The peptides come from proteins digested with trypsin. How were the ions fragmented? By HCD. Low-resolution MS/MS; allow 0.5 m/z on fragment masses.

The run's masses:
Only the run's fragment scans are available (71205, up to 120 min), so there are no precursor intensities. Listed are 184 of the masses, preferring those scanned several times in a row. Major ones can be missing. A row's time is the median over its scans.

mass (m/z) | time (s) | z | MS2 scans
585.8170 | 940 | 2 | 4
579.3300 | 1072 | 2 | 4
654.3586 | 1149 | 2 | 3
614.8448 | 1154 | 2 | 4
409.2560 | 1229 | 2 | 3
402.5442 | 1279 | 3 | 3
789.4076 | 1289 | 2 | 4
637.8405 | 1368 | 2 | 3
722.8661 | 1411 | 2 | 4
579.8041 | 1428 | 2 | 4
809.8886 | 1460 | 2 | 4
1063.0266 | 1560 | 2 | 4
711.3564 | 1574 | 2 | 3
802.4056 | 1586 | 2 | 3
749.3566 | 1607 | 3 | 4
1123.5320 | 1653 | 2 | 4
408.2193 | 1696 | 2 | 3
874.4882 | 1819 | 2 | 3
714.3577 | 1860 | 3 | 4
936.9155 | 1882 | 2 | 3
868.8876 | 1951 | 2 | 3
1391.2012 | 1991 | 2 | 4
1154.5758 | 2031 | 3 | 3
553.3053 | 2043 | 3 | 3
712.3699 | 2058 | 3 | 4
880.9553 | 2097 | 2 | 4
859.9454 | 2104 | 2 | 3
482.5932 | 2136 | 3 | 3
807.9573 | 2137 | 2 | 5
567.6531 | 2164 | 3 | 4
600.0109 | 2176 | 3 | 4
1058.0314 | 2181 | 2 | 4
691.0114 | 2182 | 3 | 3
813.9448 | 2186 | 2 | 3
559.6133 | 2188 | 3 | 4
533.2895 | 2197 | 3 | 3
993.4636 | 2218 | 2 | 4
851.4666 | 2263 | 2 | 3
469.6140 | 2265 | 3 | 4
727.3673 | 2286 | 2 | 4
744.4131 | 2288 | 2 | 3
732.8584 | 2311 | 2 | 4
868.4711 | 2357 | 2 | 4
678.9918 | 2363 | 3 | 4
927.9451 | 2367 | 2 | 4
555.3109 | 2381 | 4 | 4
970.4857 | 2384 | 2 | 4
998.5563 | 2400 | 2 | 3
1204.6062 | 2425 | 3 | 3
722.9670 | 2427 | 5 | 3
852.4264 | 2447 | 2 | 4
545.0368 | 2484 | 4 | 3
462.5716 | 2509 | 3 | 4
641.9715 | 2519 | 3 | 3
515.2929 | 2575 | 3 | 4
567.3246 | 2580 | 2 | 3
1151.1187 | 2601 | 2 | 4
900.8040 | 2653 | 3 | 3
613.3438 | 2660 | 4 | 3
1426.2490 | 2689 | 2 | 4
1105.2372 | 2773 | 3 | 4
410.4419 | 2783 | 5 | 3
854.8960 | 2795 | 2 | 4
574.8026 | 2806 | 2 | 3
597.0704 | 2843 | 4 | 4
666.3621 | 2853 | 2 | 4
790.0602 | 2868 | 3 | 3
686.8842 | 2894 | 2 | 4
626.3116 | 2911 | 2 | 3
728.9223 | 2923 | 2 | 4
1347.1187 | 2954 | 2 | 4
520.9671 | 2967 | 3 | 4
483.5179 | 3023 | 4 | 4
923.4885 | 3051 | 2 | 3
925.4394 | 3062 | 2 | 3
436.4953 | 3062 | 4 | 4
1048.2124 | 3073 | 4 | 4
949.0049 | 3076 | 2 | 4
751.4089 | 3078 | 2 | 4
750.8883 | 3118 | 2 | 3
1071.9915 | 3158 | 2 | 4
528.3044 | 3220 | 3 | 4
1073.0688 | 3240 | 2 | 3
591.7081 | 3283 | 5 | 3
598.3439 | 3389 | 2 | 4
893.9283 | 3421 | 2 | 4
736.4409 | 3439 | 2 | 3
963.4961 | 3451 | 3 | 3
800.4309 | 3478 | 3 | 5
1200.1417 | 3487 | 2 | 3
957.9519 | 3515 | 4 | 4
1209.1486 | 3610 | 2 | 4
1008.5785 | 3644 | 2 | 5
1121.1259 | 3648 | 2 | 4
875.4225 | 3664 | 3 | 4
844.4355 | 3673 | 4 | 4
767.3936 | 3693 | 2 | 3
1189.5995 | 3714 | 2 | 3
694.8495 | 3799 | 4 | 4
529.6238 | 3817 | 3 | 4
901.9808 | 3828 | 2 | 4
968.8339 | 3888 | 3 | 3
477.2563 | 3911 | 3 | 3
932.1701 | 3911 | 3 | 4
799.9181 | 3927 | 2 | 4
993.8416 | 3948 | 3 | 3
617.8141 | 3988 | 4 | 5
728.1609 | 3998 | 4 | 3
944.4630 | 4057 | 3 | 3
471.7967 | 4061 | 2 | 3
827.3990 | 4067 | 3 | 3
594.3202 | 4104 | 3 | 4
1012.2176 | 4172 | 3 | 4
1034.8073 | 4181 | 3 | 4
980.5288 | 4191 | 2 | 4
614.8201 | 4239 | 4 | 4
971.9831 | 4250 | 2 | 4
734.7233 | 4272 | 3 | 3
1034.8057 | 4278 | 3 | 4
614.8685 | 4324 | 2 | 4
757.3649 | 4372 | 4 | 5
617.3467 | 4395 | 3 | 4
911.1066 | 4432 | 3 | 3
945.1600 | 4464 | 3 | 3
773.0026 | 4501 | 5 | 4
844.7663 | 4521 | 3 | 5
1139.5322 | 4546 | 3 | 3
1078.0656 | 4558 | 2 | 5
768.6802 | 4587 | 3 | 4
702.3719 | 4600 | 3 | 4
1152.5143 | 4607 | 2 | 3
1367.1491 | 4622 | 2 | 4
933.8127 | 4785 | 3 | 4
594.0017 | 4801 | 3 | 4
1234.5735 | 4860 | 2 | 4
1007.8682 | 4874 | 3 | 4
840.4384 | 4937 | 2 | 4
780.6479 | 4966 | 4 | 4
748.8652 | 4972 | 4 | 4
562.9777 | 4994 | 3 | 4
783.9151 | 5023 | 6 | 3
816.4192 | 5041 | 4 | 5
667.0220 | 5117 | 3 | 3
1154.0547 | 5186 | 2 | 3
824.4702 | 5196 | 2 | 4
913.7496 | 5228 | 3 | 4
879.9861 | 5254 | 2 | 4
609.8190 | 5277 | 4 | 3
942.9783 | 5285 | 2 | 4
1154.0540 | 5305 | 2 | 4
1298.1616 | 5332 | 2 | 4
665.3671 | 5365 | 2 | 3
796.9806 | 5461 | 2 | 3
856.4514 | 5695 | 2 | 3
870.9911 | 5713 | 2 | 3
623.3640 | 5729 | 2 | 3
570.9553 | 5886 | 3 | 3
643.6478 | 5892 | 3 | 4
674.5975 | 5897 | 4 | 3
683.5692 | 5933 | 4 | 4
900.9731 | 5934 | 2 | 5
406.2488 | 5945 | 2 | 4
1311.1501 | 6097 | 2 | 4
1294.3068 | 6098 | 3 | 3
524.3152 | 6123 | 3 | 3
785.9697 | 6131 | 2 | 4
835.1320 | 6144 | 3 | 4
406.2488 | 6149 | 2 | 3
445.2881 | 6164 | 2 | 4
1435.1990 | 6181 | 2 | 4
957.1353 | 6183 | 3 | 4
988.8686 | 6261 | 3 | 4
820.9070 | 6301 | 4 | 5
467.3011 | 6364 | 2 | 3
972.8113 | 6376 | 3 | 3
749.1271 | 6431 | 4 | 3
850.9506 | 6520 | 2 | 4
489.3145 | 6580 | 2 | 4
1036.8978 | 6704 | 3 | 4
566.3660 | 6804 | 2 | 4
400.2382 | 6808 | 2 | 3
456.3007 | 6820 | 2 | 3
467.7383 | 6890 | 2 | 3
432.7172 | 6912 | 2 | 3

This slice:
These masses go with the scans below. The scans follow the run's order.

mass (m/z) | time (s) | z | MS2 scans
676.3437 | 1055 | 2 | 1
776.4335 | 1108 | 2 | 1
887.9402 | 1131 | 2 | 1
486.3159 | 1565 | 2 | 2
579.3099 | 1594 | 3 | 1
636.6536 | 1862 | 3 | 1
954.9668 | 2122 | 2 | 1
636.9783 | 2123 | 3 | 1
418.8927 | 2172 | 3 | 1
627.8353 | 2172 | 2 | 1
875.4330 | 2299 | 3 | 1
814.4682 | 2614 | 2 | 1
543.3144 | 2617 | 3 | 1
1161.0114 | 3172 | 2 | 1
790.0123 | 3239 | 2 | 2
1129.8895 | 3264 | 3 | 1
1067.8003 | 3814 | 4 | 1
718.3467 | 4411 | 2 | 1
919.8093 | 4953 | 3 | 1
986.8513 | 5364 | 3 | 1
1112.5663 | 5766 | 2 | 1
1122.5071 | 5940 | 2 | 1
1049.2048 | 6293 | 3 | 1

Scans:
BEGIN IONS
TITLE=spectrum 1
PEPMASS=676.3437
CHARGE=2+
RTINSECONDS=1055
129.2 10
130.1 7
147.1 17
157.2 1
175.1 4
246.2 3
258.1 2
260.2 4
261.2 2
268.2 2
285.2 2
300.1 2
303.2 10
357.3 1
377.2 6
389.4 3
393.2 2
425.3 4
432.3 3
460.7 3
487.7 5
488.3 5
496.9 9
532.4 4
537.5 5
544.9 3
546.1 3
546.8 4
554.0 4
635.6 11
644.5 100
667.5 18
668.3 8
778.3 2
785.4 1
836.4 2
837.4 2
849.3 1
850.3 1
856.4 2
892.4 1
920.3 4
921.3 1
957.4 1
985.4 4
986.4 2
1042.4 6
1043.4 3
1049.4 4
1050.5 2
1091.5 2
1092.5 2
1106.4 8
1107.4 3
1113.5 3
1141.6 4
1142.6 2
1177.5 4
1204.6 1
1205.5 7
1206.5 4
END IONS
Putative peptide: QRFQAM[Oxidation]AAEGVK - 95%
Annotation:
147.1: y1
246.2: y2
303.2: y3
778.3: b6
849.3: b7
1106.4: b10
129.2: y1-H2O
532.4: a4
1177.5: a11
667.5: prec-H2O^2
1107.4: b10 isotope

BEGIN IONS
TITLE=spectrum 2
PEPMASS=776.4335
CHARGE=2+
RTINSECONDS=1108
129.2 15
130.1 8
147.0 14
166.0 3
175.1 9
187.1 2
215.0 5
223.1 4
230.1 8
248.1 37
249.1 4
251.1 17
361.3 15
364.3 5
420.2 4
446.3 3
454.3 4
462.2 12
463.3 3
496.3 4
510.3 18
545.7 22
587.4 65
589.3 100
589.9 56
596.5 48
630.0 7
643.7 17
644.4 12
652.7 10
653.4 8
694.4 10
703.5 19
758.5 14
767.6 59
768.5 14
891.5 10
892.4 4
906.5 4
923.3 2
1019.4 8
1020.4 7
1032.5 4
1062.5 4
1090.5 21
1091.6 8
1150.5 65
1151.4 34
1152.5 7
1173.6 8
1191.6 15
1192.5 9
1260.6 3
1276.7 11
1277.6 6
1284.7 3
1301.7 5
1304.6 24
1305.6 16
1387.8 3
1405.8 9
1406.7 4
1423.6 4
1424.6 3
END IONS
Putative peptide: LHLRQNEQATLTK - 99%
Annotation:
147.0: y1
248.1: y2
361.3: y3
462.2: y4
1032.5: y9
1301.7: y11
251.1: b2
364.3: b3
891.5: b7
446.3: b7^2
1019.4: b8
510.3: b8^2
1090.5: b9
545.7: b9^2
1191.6: b10
596.5: b10^2
1304.6: b11
652.7: b11^2
1405.8: b12
703.5: b12^2
230.1: y2-H2O
1284.7: y11-NH3
1173.6: b10-H2O
587.4: b10-H2O^2
1387.8: b12-H2O
223.1: a2
1062.5: a9
1276.7: a11
767.6: prec-H2O^2
463.3: y4 isotope
892.4: b7 isotope
1091.6: b9 isotope
1192.5: b10 isotope
1305.6: b11 isotope
1406.7: b12 isotope

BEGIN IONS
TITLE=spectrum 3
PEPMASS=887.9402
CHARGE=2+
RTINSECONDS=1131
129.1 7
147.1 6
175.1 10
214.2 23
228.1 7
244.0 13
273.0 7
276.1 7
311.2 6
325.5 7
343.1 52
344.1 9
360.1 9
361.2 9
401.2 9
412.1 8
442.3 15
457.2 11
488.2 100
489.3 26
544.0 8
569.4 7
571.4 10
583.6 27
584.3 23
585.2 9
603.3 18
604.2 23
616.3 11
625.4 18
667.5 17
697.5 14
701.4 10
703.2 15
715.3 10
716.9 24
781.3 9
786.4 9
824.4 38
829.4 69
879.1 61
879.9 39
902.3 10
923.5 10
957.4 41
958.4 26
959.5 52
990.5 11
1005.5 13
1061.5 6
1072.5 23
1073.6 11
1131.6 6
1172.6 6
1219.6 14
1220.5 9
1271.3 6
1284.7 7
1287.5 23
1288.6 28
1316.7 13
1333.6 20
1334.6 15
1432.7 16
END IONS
Putative peptide: VNEVNFDKPEN[Deamidated]ARNK - 65%; VNEVNFDKPENARN[Deamidated]K - 25%; VNEVNFDKPENAR[Deamidated]NK - 5%
Localization is not certain.
Annotation under the best match:
147.1: y1
488.2: y4
603.3: y5
829.4: y7
957.4: y8
1072.5: y9
1219.6: y10
1333.6: y11
667.5: y11^2
1432.7: y12
716.9: y12^2
781.3: y13^2
214.2: b2
343.1: b3
442.3: b4
703.2: b6
1172.6: b10
1287.5: b11
129.1: y1-H2O
244.0: y2-NH3
715.3: y6-NH3
1316.7: y11-NH3
879.1: prec-H2O^2
489.3: y4 isotope
958.4: y8 isotope
1073.6: y9 isotope
1220.5: y10 isotope
1334.6: y11 isotope

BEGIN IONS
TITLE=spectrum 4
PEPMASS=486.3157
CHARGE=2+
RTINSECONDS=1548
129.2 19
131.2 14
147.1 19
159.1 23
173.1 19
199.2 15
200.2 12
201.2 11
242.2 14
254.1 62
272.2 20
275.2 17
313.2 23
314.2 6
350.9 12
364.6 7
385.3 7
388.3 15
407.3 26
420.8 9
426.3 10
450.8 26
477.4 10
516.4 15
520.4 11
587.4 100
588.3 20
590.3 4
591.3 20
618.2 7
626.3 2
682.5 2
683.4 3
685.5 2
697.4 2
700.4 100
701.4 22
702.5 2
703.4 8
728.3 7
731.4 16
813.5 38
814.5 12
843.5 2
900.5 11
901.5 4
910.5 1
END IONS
Putative peptide: ASLLAQLKK - 99%
Annotation:
147.1: y1
275.2: y2
388.3: y3
516.4: y4
587.4: y5
700.4: y6
350.9: y6^2
813.5: y7
407.3: y7^2
900.5: y8
450.8: y8^2
159.1: b2
272.2: b3
385.3: b4
697.4: b7
129.2: y1-H2O
682.5: y6-H2O
683.4: y6-NH3
254.1: b3-H2O
131.2: a2
477.4: prec-H2O^2
588.3: y5 isotope
701.4: y6 isotope
814.5: y7 isotope
901.5: y8 isotope

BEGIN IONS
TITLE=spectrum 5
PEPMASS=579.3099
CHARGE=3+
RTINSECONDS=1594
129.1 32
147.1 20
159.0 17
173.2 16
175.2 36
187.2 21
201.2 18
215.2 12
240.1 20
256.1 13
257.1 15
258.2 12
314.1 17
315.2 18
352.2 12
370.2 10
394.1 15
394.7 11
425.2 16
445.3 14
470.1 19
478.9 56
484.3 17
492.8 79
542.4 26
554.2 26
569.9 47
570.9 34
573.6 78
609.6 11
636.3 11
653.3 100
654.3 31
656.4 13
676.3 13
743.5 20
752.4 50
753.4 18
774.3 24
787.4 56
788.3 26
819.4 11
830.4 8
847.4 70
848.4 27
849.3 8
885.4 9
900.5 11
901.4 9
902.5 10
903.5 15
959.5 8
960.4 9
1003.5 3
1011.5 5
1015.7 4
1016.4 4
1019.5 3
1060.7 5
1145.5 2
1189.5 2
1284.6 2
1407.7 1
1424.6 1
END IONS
Putative peptide: RMFAAVGNHVVELHR - 99%
Annotation:
175.2: y1
425.2: y3
554.2: y4
653.3: y5
752.4: y6
445.3: y7^2
1003.5: y8
676.3: b6
847.4: b8
492.8: b9^2
542.4: b10^2
656.4: b12^2
1424.6: b13
636.3: y5-NH3
1407.7: b13-NH3
129.1: a1
573.6: prec-H2O^3
654.3: y5 isotope
753.4: y6 isotope
848.4: b8 isotope

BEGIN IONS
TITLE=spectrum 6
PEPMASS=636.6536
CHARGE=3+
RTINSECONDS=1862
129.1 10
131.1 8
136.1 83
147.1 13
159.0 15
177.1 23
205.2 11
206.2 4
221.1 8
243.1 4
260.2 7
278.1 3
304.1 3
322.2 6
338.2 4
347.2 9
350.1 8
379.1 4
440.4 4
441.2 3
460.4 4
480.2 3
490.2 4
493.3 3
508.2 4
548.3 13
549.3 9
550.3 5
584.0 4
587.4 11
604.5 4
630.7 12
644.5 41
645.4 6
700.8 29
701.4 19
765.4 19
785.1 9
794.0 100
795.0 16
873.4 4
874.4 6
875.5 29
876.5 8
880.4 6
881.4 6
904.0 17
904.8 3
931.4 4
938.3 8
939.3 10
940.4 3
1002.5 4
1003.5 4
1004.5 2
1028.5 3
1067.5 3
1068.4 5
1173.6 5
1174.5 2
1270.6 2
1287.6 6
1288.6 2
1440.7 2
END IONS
Putative peptide: TGYGEINGNAGEREISLK - 99%
Annotation:
147.1: y1
260.2: y2
347.2: y3
460.4: y4
874.4: y7
931.4: y8
1002.5: y9
1173.6: y11
587.4: y11^2
1287.6: y12
644.5: y12^2
700.8: y13^2
765.4: y14^2
794.0: y15^2
875.5: y16^2
904.0: y17^2
159.0: b2
322.2: b3
379.1: b4
508.2: b5
881.4: b17^2
129.1: y1-H2O
243.1: y2-NH3
785.1: y15-H2O^2
304.1: b3-H2O
490.2: b5-H2O
131.1: a2
630.7: prec-H2O^3
136.1: immonium Y
1174.5: y11 isotope
1288.6: y12 isotope

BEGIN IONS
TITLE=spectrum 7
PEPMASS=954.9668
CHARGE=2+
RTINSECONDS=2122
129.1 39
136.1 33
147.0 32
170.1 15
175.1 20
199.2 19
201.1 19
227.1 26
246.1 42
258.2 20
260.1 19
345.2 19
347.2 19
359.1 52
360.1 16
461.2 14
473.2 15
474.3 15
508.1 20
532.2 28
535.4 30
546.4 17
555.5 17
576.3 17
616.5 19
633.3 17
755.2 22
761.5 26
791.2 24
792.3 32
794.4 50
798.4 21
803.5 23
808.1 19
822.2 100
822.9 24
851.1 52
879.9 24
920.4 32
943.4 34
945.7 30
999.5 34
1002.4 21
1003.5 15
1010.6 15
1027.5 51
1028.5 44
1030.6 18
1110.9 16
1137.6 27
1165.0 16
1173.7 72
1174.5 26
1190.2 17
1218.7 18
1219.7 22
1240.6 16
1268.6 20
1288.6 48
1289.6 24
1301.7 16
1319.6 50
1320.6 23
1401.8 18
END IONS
Relative to scan 6, the neutral mass is about 0.98 Da heavier. The peaks in common include scan 6's b5, y1, y2, y3, y9, y11 and y15^2.
Putative peptide: TGYGEIN[Deamidated]GNAGEREISLK - 85%; TGYGEINGN[Deamidated]AGEREISLK - 10%
Localization is not certain.
Annotation under the best match:
147.0: y1
260.1: y2
347.2: y3
1002.4: y9
1173.7: y11
1288.6: y12
1401.8: y13
794.4: y15^2
508.1: b5
129.1: y1-H2O
945.7: prec-H2O^2
136.1: immonium Y
1003.5: y9 isotope
1174.5: y11 isotope
1289.6: y12 isotope

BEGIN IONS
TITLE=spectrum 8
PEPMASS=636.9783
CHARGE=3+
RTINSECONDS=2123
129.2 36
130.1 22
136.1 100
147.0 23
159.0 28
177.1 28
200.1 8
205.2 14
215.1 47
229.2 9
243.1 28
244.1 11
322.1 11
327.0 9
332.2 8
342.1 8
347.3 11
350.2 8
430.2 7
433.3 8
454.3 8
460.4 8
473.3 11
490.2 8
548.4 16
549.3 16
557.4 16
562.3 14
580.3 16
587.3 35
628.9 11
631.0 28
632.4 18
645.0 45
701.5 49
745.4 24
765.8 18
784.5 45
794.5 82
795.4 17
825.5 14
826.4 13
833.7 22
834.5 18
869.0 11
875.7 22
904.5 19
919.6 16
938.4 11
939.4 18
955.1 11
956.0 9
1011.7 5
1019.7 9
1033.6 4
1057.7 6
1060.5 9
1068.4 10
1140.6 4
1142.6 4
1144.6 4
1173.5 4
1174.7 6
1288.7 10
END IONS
The same neutral mass as scan 7, in a different charge state and at about the same time. Recurring here: scan 7's y1, y3, y11, y12 and y15^2.
Putative peptide: TGYGEIN[Deamidated]GNAGEREISLK - 75%; TGYGEINGN[Deamidated]AGEREISLK - 10%
Localization is not certain.
Annotation under the best match:
147.0: y1
347.3: y3
460.4: y4
745.4: y6
1173.5: y11
587.3: y11^2
1288.7: y12
645.0: y12^2
430.2: y12^3
701.5: y13^2
765.8: y14^2
794.5: y15^2
875.7: y16^2
904.5: y17^2
159.0: b2
322.1: b3
454.3: b9^2
825.5: b16^2
129.2: y1-H2O
243.1: y2-NH3
490.2: b5-H2O or b10^2
631.0: prec-H2O^3
136.1: immonium Y

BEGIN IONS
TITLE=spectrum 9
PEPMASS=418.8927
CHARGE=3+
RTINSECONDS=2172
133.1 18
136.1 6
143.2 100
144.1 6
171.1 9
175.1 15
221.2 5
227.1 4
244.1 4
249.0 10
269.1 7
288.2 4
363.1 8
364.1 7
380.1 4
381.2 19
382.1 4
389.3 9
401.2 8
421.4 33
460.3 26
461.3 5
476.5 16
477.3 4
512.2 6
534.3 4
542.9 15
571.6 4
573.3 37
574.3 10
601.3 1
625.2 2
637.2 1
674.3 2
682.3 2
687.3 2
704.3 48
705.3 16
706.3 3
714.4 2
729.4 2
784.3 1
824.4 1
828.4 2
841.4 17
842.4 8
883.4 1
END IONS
Putative peptide: GIDQHMLATLR - 99%
Annotation:
175.1: y1
288.2: y2
389.3: y3
460.3: y4
573.3: y5
704.3: y6
841.4: y7
421.4: y7^2
542.9: y9^2
171.1: b2
682.3: b6
143.2: a2
461.3: y4 isotope
574.3: y5 isotope
705.3: y6 isotope
842.4: y7 isotope

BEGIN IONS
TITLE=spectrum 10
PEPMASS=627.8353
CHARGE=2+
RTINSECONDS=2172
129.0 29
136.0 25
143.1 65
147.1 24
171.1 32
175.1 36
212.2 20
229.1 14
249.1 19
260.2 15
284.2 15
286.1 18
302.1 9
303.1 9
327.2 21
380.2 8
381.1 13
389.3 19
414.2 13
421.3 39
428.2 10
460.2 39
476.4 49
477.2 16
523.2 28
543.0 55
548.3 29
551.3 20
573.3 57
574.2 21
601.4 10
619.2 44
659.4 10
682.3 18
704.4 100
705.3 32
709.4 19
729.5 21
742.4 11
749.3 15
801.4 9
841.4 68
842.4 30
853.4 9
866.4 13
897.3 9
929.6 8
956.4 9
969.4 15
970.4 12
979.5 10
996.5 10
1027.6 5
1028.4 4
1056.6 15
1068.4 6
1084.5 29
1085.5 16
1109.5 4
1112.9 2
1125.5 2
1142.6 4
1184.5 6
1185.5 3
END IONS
The same neutral mass as scan 9, at another charge and at about the same time. Recurring here: that scan's y1, y3, y4, y5, y6, y7, y7^2 and y9^2.
Putative peptide: GIDQHMLATLR - 99%
Annotation:
175.1: y1
389.3: y3
460.2: y4
573.3: y5
704.4: y6
841.4: y7
421.3: y7^2
969.4: y8
1084.5: y9
543.0: y9^2
171.1: b2
286.1: b3
414.2: b4
551.3: b5
682.3: b6
866.4: b8
143.1: a2
523.2: a5
619.2: prec-H2O^2
574.2: y5 isotope
705.3: y6 isotope
842.4: y7 isotope
1085.5: y9 isotope

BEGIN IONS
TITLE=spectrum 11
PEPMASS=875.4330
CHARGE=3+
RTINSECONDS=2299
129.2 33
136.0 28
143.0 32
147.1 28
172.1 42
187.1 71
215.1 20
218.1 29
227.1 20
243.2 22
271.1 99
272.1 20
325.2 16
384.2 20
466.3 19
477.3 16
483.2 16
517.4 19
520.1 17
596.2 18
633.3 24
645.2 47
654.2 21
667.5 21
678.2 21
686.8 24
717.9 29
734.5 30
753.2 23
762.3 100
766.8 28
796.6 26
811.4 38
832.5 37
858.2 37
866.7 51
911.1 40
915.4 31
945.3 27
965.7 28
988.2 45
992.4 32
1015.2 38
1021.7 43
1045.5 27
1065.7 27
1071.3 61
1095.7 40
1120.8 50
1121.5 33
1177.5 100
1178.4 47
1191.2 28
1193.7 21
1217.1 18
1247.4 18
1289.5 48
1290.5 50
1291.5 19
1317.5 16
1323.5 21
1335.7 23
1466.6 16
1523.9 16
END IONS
Putative peptide: NGVIVVGHR[Deamidated]ESSVPFSYYDNQQK - 45%; NGVIVVGHRESSVPFSYYDNQQK isolated at M+1 - 10%
Annotation under the best match:
147.1: y1
517.4: y4
1045.5: y8
1289.5: y10
1021.7: y17^2
1071.3: y18^2
1120.8: y19^2
1177.5: y20^2
172.1: b2
271.1: b3
384.2: b4
483.2: b5
1335.7: b13
915.4: b17^2
129.2: y1-H2O
466.3: b5-NH3
988.2: b18-H2O^2
243.2: a3
136.0: immonium Y

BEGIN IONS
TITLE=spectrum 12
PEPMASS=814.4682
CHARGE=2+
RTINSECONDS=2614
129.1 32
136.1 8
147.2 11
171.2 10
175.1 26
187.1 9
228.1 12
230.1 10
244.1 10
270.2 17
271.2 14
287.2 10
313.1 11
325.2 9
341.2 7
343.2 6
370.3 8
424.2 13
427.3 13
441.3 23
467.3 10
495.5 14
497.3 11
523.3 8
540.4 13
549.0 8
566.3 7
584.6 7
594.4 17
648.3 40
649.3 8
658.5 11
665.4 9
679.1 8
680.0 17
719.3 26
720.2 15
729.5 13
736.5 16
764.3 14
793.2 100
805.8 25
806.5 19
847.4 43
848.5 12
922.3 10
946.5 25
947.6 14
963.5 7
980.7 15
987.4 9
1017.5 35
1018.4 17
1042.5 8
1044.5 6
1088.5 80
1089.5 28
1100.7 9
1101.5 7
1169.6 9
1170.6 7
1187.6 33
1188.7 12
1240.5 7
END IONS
Putative peptide: GIVK[Carbamyl]VAAVKAPGFGDR - 90%
Annotation:
175.1: y1
648.3: y6
719.3: y7
847.4: y8
946.5: y9
1017.5: y10
1088.5: y11
1187.6: y12
680.0: y13^2
729.5: y14^2
171.2: b2
270.2: b3
441.3: b4
540.4: b5
980.7: b10
1169.6: y12-H2O
424.2: b4-NH3
523.3: b5-NH3
665.4: b7-NH3
764.3: b8-NH3
963.5: b10-NH3
594.4: b6-NH3 or y12^2
649.3: y6 isotope
720.2: y7 isotope
848.5: y8 isotope
947.6: y9 isotope
1018.4: y10 isotope
1089.5: y11 isotope
1188.7: y12 isotope

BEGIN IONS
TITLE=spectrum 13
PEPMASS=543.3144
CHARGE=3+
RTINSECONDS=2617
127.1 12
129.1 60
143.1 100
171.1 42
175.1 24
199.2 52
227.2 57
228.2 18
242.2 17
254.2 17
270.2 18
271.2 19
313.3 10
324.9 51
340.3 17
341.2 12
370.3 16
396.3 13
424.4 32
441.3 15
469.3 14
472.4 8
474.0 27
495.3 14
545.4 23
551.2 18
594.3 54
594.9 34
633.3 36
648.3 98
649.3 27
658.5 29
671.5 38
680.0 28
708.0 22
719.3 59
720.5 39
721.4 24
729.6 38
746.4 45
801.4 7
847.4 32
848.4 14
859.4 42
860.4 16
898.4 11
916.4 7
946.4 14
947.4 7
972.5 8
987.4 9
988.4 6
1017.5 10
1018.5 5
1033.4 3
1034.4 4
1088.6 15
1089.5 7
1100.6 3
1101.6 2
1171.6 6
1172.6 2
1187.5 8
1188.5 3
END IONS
Same neutral mass as scan 12, in a different charge state and at about the same time. Shared peaks include scan 12's y7, y8, y9, y10, y11, y12, y13^2 and y14^2.
Putative peptide: GIVK[Carbamyl]VAAVKAPGFGDR - 90%
Annotation:
175.1: y1
551.2: y5
648.3: y6
324.9: y6^2
719.3: y7
847.4: y8
424.4: y8^2
946.4: y9
474.0: y9^2
1017.5: y10
1088.6: y11
1187.5: y12
594.3: y12^2
680.0: y13^2
729.6: y14^2
171.1: b2
270.2: b3
441.3: b4
271.2: b5^2
143.1: a2
242.2: a3
649.3: y6 isotope
848.4: y8 isotope
947.4: y9 isotope
1018.5: y10 isotope
1089.5: y11 isotope
1188.5: y12 isotope

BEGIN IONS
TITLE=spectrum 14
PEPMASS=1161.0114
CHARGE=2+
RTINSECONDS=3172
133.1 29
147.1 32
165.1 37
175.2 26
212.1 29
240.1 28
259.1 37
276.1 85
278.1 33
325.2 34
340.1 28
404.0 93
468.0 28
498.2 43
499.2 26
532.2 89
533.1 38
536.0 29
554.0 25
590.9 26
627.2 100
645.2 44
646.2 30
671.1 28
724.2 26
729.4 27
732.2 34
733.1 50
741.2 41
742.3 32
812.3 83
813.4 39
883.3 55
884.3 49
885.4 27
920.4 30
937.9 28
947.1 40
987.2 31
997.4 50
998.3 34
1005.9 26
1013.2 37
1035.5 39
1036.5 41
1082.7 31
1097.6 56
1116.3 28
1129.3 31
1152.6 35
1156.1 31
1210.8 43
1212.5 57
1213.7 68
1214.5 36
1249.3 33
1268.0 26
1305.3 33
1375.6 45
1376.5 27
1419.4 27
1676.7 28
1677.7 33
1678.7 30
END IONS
Putative peptide: M[Oxidation]QQQLGDQYSELAAN[Deamidated]EGYMK - 80%; M[Oxidation]QQQLGDQ[Deamidated]YSELAANEGYMK - 5%
Localization is not certain.
Annotation under the best match:
147.1: y1
278.1: y2
498.2: y4
627.2: y5
997.4: y9
1213.7: y11
276.1: b2
404.0: b3
532.2: b4
645.2: b5
724.2: y6-H2O
259.1: b2-NH3
1419.4: b12-H2O
1676.7: y15 or b15-H2O
533.1: b4 isotope
998.3: y9 isotope
1214.5: y11 isotope

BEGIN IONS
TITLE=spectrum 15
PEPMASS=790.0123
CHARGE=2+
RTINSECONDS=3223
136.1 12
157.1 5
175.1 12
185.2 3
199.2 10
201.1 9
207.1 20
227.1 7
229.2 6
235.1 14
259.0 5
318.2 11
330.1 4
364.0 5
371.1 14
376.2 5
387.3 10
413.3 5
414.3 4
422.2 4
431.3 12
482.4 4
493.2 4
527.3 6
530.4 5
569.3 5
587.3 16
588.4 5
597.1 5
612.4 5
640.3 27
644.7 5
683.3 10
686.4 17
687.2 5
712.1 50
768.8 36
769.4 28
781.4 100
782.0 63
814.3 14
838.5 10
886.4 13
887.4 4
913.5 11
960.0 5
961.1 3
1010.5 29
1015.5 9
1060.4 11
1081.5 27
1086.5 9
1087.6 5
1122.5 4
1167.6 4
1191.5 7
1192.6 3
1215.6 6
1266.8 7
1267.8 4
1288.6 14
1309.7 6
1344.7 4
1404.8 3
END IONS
Putative peptide: RRVVVGLLLGEVIR - 90%
Annotation:
175.1: y1
387.3: y3
686.4: y6
1167.6: y11
1266.8: y12
712.1: y13^2
157.1: y1-H2O
493.2: b4-H2O
781.4: prec-H2O^2
782.0: prec-NH3^2
687.2: y6 isotope
1267.8: y12 isotope

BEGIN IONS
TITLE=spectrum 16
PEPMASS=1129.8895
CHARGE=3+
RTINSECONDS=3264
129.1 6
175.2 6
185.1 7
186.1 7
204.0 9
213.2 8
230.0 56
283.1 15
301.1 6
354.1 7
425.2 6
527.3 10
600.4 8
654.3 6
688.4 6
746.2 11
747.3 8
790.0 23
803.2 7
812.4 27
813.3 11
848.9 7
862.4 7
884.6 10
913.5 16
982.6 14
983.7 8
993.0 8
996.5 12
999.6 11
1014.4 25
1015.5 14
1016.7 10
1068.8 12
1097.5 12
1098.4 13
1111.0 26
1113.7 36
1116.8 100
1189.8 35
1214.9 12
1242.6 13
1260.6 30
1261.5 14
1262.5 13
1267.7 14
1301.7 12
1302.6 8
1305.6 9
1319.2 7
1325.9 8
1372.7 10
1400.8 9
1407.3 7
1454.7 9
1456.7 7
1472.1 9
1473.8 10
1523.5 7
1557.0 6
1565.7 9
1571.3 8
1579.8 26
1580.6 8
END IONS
Putative peptide: NYFLAHPMQSAPQGATAQTASTVTTPDRTLPN isolated at M+1 - 95%
Annotation:
230.0: y2
600.4: y5
812.4: y7
913.5: y8
1014.4: y9
1113.7: y10
1301.7: y12
1372.7: y13
1473.8: y14
425.2: b3
746.2: b6
1189.8: b10
1260.6: b11
1472.1: b28^2
996.5: y9-H2O
1456.7: y14-NH3
1242.6: b11-H2O
848.9: b16-H2O^2
884.6: b17-H2O^2
213.2: y2-NH3 or b3^2
813.3: y7 isotope
1261.5: b11 isotope
1302.6: y12 isotope

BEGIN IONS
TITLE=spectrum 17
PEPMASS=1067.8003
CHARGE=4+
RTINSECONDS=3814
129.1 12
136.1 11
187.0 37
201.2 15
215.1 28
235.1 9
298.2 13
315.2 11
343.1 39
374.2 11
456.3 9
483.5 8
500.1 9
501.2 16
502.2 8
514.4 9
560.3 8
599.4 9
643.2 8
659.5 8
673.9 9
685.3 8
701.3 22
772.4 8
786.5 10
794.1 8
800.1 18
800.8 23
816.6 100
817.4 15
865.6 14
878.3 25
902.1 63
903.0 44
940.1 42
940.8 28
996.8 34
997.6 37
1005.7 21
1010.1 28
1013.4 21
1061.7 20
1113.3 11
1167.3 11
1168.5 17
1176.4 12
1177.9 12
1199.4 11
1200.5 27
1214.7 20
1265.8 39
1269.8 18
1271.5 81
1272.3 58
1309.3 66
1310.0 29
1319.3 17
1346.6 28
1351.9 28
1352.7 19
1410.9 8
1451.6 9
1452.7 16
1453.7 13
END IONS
Putative peptide: no confident match

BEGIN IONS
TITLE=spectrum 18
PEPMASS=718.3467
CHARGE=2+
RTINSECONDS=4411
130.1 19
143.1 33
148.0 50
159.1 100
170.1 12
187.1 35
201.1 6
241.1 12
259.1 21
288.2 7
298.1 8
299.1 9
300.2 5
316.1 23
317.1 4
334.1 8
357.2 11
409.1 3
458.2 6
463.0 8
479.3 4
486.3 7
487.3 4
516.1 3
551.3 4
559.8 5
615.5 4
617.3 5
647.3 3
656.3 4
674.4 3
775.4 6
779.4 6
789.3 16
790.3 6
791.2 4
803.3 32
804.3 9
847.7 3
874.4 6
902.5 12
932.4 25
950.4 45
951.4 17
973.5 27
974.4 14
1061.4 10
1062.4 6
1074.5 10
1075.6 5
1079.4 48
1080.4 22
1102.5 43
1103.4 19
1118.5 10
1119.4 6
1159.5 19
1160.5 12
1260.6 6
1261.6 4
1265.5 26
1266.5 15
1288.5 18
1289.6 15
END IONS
Putative peptide: GLWEFRLAEGEE - 99%
Annotation:
148.0: y1
334.1: y3
463.0: y4
647.3: y6
803.3: y7
950.4: y8
1079.4: y9
1265.5: y10
357.2: b3
486.3: b4
789.3: b6
902.5: b7
973.5: b8
1102.5: b9
1159.5: b10
1288.5: b11
259.1: y2-H2O
316.1: y3-H2O
516.1: y5-H2O
932.4: y8-H2O
1061.4: y9-H2O
143.1: a2
458.2: a4
874.4: a7
1074.5: a9
1260.6: a11
159.1: immonium W
790.3: b6 isotope
804.3: y7 isotope
951.4: y8 isotope
974.4: b8 isotope
1080.4: y9 isotope
1103.4: b9 isotope
1160.5: b10 isotope
1266.5: y10 isotope
1289.6: b11 isotope

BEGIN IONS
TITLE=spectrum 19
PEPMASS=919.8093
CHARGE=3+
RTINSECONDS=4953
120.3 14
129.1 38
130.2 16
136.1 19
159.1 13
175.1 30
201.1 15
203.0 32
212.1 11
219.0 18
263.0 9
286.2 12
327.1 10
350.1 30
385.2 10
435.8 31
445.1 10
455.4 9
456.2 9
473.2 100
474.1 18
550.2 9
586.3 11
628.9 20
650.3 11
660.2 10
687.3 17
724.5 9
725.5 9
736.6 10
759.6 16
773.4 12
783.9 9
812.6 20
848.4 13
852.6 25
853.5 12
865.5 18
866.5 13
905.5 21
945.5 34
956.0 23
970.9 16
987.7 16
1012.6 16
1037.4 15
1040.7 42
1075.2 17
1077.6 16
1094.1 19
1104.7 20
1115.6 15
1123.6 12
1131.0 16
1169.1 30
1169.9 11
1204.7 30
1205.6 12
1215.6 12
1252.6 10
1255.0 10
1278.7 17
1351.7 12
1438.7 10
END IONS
Putative peptide: MAFAEQGITELSKHVDSLITIPNDK - 99%
Annotation:
473.2: y4
586.3: y5
687.3: y6
1115.6: y10
1351.7: y12
783.9: y14^2
905.5: y16^2
956.0: y17^2
1040.7: y19^2
1104.7: y20^2
1169.1: y21^2
1204.7: y22^2
852.6: y23^3
203.0: b2
350.1: b3
550.2: b5
848.4: b8
129.1: y1-H2O
660.2: b6-H2O
1077.6: b20-H2O^2
175.1: a2
650.3: a6
474.1: y4 isotope

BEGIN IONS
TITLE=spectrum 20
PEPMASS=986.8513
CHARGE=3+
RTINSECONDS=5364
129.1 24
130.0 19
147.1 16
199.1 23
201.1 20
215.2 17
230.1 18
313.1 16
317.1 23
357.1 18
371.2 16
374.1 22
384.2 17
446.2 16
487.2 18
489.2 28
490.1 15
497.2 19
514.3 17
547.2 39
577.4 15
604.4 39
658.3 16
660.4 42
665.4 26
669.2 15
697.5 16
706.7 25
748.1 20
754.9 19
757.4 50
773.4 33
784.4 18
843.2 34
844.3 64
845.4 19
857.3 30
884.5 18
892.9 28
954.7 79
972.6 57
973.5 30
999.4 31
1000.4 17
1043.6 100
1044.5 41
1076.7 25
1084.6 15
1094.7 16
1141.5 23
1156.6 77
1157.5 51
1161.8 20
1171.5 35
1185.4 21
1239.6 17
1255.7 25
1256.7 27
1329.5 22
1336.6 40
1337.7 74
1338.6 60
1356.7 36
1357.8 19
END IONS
Putative peptide: EVASK[Acetyl]ANDAAGDGTTTATVLAQAIITEGLK - 80%
Annotation:
147.1: y1
317.1: y3
446.2: y4
547.2: y5
660.4: y6
773.4: y7
844.3: y8
972.6: y9
1043.6: y10
1156.6: y11
1255.7: y12
1356.7: y13
857.3: b8
999.4: b10
1171.5: b12
1329.5: b14
665.4: b14^2
129.1: y1-H2O
706.7: b15-H2O^2
757.4: b16-H2O^2
892.9: b19-H2O^2
1084.6: b23-H2O^2
201.1: a2
1141.5: b24-NH3^2 or b24-H2O^2
845.4: y8 isotope
973.5: y9 isotope
1000.4: b10 isotope
1044.5: y10 isotope
1157.5: y11 isotope
1357.8: y13 isotope

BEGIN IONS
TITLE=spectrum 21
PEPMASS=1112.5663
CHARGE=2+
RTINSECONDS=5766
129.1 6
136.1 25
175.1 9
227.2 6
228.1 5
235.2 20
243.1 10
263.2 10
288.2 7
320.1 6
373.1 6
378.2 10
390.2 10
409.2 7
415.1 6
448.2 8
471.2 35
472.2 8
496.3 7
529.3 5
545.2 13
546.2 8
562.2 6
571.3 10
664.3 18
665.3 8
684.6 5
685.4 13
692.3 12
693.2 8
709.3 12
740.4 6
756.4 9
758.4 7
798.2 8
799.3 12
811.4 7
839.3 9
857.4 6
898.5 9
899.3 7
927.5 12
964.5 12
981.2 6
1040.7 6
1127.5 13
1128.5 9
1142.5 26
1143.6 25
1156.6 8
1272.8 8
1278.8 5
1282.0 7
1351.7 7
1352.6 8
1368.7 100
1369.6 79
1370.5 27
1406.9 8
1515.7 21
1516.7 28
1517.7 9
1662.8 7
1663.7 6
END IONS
Putative peptide: YGVQNFFPEPFVNTLPQAR - 99%
Annotation:
175.1: y1
471.2: y4
685.4: y6
799.3: y7
898.5: y8
1142.5: y10
1368.7: y12
1515.7: y13
758.4: y13^2
1662.8: y14
320.1: b3
448.2: b4
562.2: b5
709.3: b6
1351.7: y12-NH3
545.2: b5-NH3
692.3: b6-NH3
839.3: b7-NH3
472.2: y4 isotope
899.3: y8 isotope
1369.6: y12 isotope
1663.7: y14 isotope

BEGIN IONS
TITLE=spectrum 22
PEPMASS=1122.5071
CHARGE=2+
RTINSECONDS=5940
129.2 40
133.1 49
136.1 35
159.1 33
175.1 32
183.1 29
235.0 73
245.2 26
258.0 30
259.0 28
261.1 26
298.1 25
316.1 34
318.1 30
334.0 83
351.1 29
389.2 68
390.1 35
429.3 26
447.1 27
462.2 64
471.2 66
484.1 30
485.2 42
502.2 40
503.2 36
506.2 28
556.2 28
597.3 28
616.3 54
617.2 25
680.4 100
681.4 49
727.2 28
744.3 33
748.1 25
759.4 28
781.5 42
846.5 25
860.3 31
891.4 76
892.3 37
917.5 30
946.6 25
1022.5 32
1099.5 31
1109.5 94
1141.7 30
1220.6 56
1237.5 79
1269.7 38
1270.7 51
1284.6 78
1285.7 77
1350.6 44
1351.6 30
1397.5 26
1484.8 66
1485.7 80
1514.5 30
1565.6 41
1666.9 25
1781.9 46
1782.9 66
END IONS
Putative peptide: GMEEMTSQLQSMFQNLGGQK - 99%
Annotation:
389.2: y4
502.2: y5
616.3: y6
744.3: y7
891.4: y8
1022.5: y9
1109.5: y10
1237.5: y11
1350.6: y12
1565.6: y14
1666.9: y15
318.1: b3
447.1: b4
484.1: y5-H2O
727.2: y7-NH3
748.1: b7-H2O
617.2: y6 isotope
892.3: y8 isotope
1351.6: y12 isotope

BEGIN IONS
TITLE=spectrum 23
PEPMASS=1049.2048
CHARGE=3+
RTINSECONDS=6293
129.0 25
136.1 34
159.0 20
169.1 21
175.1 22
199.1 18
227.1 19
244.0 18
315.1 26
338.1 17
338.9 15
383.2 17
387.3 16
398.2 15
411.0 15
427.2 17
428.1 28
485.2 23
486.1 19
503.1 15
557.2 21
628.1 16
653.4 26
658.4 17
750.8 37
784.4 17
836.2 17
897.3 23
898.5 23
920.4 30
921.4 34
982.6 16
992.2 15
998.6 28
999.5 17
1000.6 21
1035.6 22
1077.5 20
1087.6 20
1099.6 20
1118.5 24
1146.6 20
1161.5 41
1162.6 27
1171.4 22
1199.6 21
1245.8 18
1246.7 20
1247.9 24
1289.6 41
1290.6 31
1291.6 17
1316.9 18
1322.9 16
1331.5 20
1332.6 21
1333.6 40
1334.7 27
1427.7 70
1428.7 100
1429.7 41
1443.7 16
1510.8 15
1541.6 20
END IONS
Putative peptide: IYDQMLRPEWPALGSVQYTIQK[Carbamyl]FYR - 90%
Annotation:
175.1: y1
338.1: y2
485.2: y3
784.4: y5
897.3: y6
998.6: y7
1161.5: y8
1289.6: y9
1000.6: y16^2
920.4: b7
1146.6: b9
1332.6: b10
750.8: b12^2
836.2: b14^2
1245.8: b21^2
1331.5: b22^2
503.1: b4-NH3
1118.5: a9
136.1: immonium Y
159.0: immonium W
999.5: y7 isotope
1162.6: y8 isotope
1290.6: y9 isotope

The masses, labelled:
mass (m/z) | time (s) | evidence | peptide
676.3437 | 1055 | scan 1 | QRFQAM[Oxidation]AAEGVK
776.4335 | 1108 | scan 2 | LHLRQNEQATLTK
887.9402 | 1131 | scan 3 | VNEVNFDKPEN[Deamidated]ARNK (site uncertain)
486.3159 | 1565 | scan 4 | ASLLAQLKK
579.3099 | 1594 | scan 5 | RMFAAVGNHVVELHR
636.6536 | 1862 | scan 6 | TGYGEINGNAGEREISLK
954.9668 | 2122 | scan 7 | TGYGEIN[Deamidated]GNAGEREISLK (site uncertain)
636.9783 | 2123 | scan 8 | TGYGEIN[Deamidated]GNAGEREISLK (site uncertain)
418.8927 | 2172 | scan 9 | GIDQHMLATLR
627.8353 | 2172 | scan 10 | GIDQHMLATLR
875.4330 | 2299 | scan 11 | NGVIVVGHR[Deamidated]ESSVPFSYYDNQQK (only a guess)
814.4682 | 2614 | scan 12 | GIVK[Carbamyl]VAAVKAPGFGDR
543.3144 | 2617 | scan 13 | GIVK[Carbamyl]VAAVKAPGFGDR
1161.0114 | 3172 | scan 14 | M[Oxidation]QQQLGDQYSELAAN[Deamidated]EGYMK (site uncertain)
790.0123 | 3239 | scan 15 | RRVVVGLLLGEVIR
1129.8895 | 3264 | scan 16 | NYFLAHPMQSAPQGATAQTASTVTTPDRTLPN isolated at M+1
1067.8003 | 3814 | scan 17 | not assigned
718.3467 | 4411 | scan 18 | GLWEFRLAEGEE
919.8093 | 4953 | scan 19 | MAFAEQGITELSKHVDSLITIPNDK
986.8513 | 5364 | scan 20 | EVASK[Acetyl]ANDAAGDGTTTATVLAQAIITEGLK (uncertain)
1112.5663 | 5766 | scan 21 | YGVQNFFPEPFVNTLPQAR
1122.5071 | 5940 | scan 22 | GMEEMTSQLQSMFQNLGGQK
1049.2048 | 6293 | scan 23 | IYDQMLRPEWPALGSVQYTIQK[Carbamyl]FYR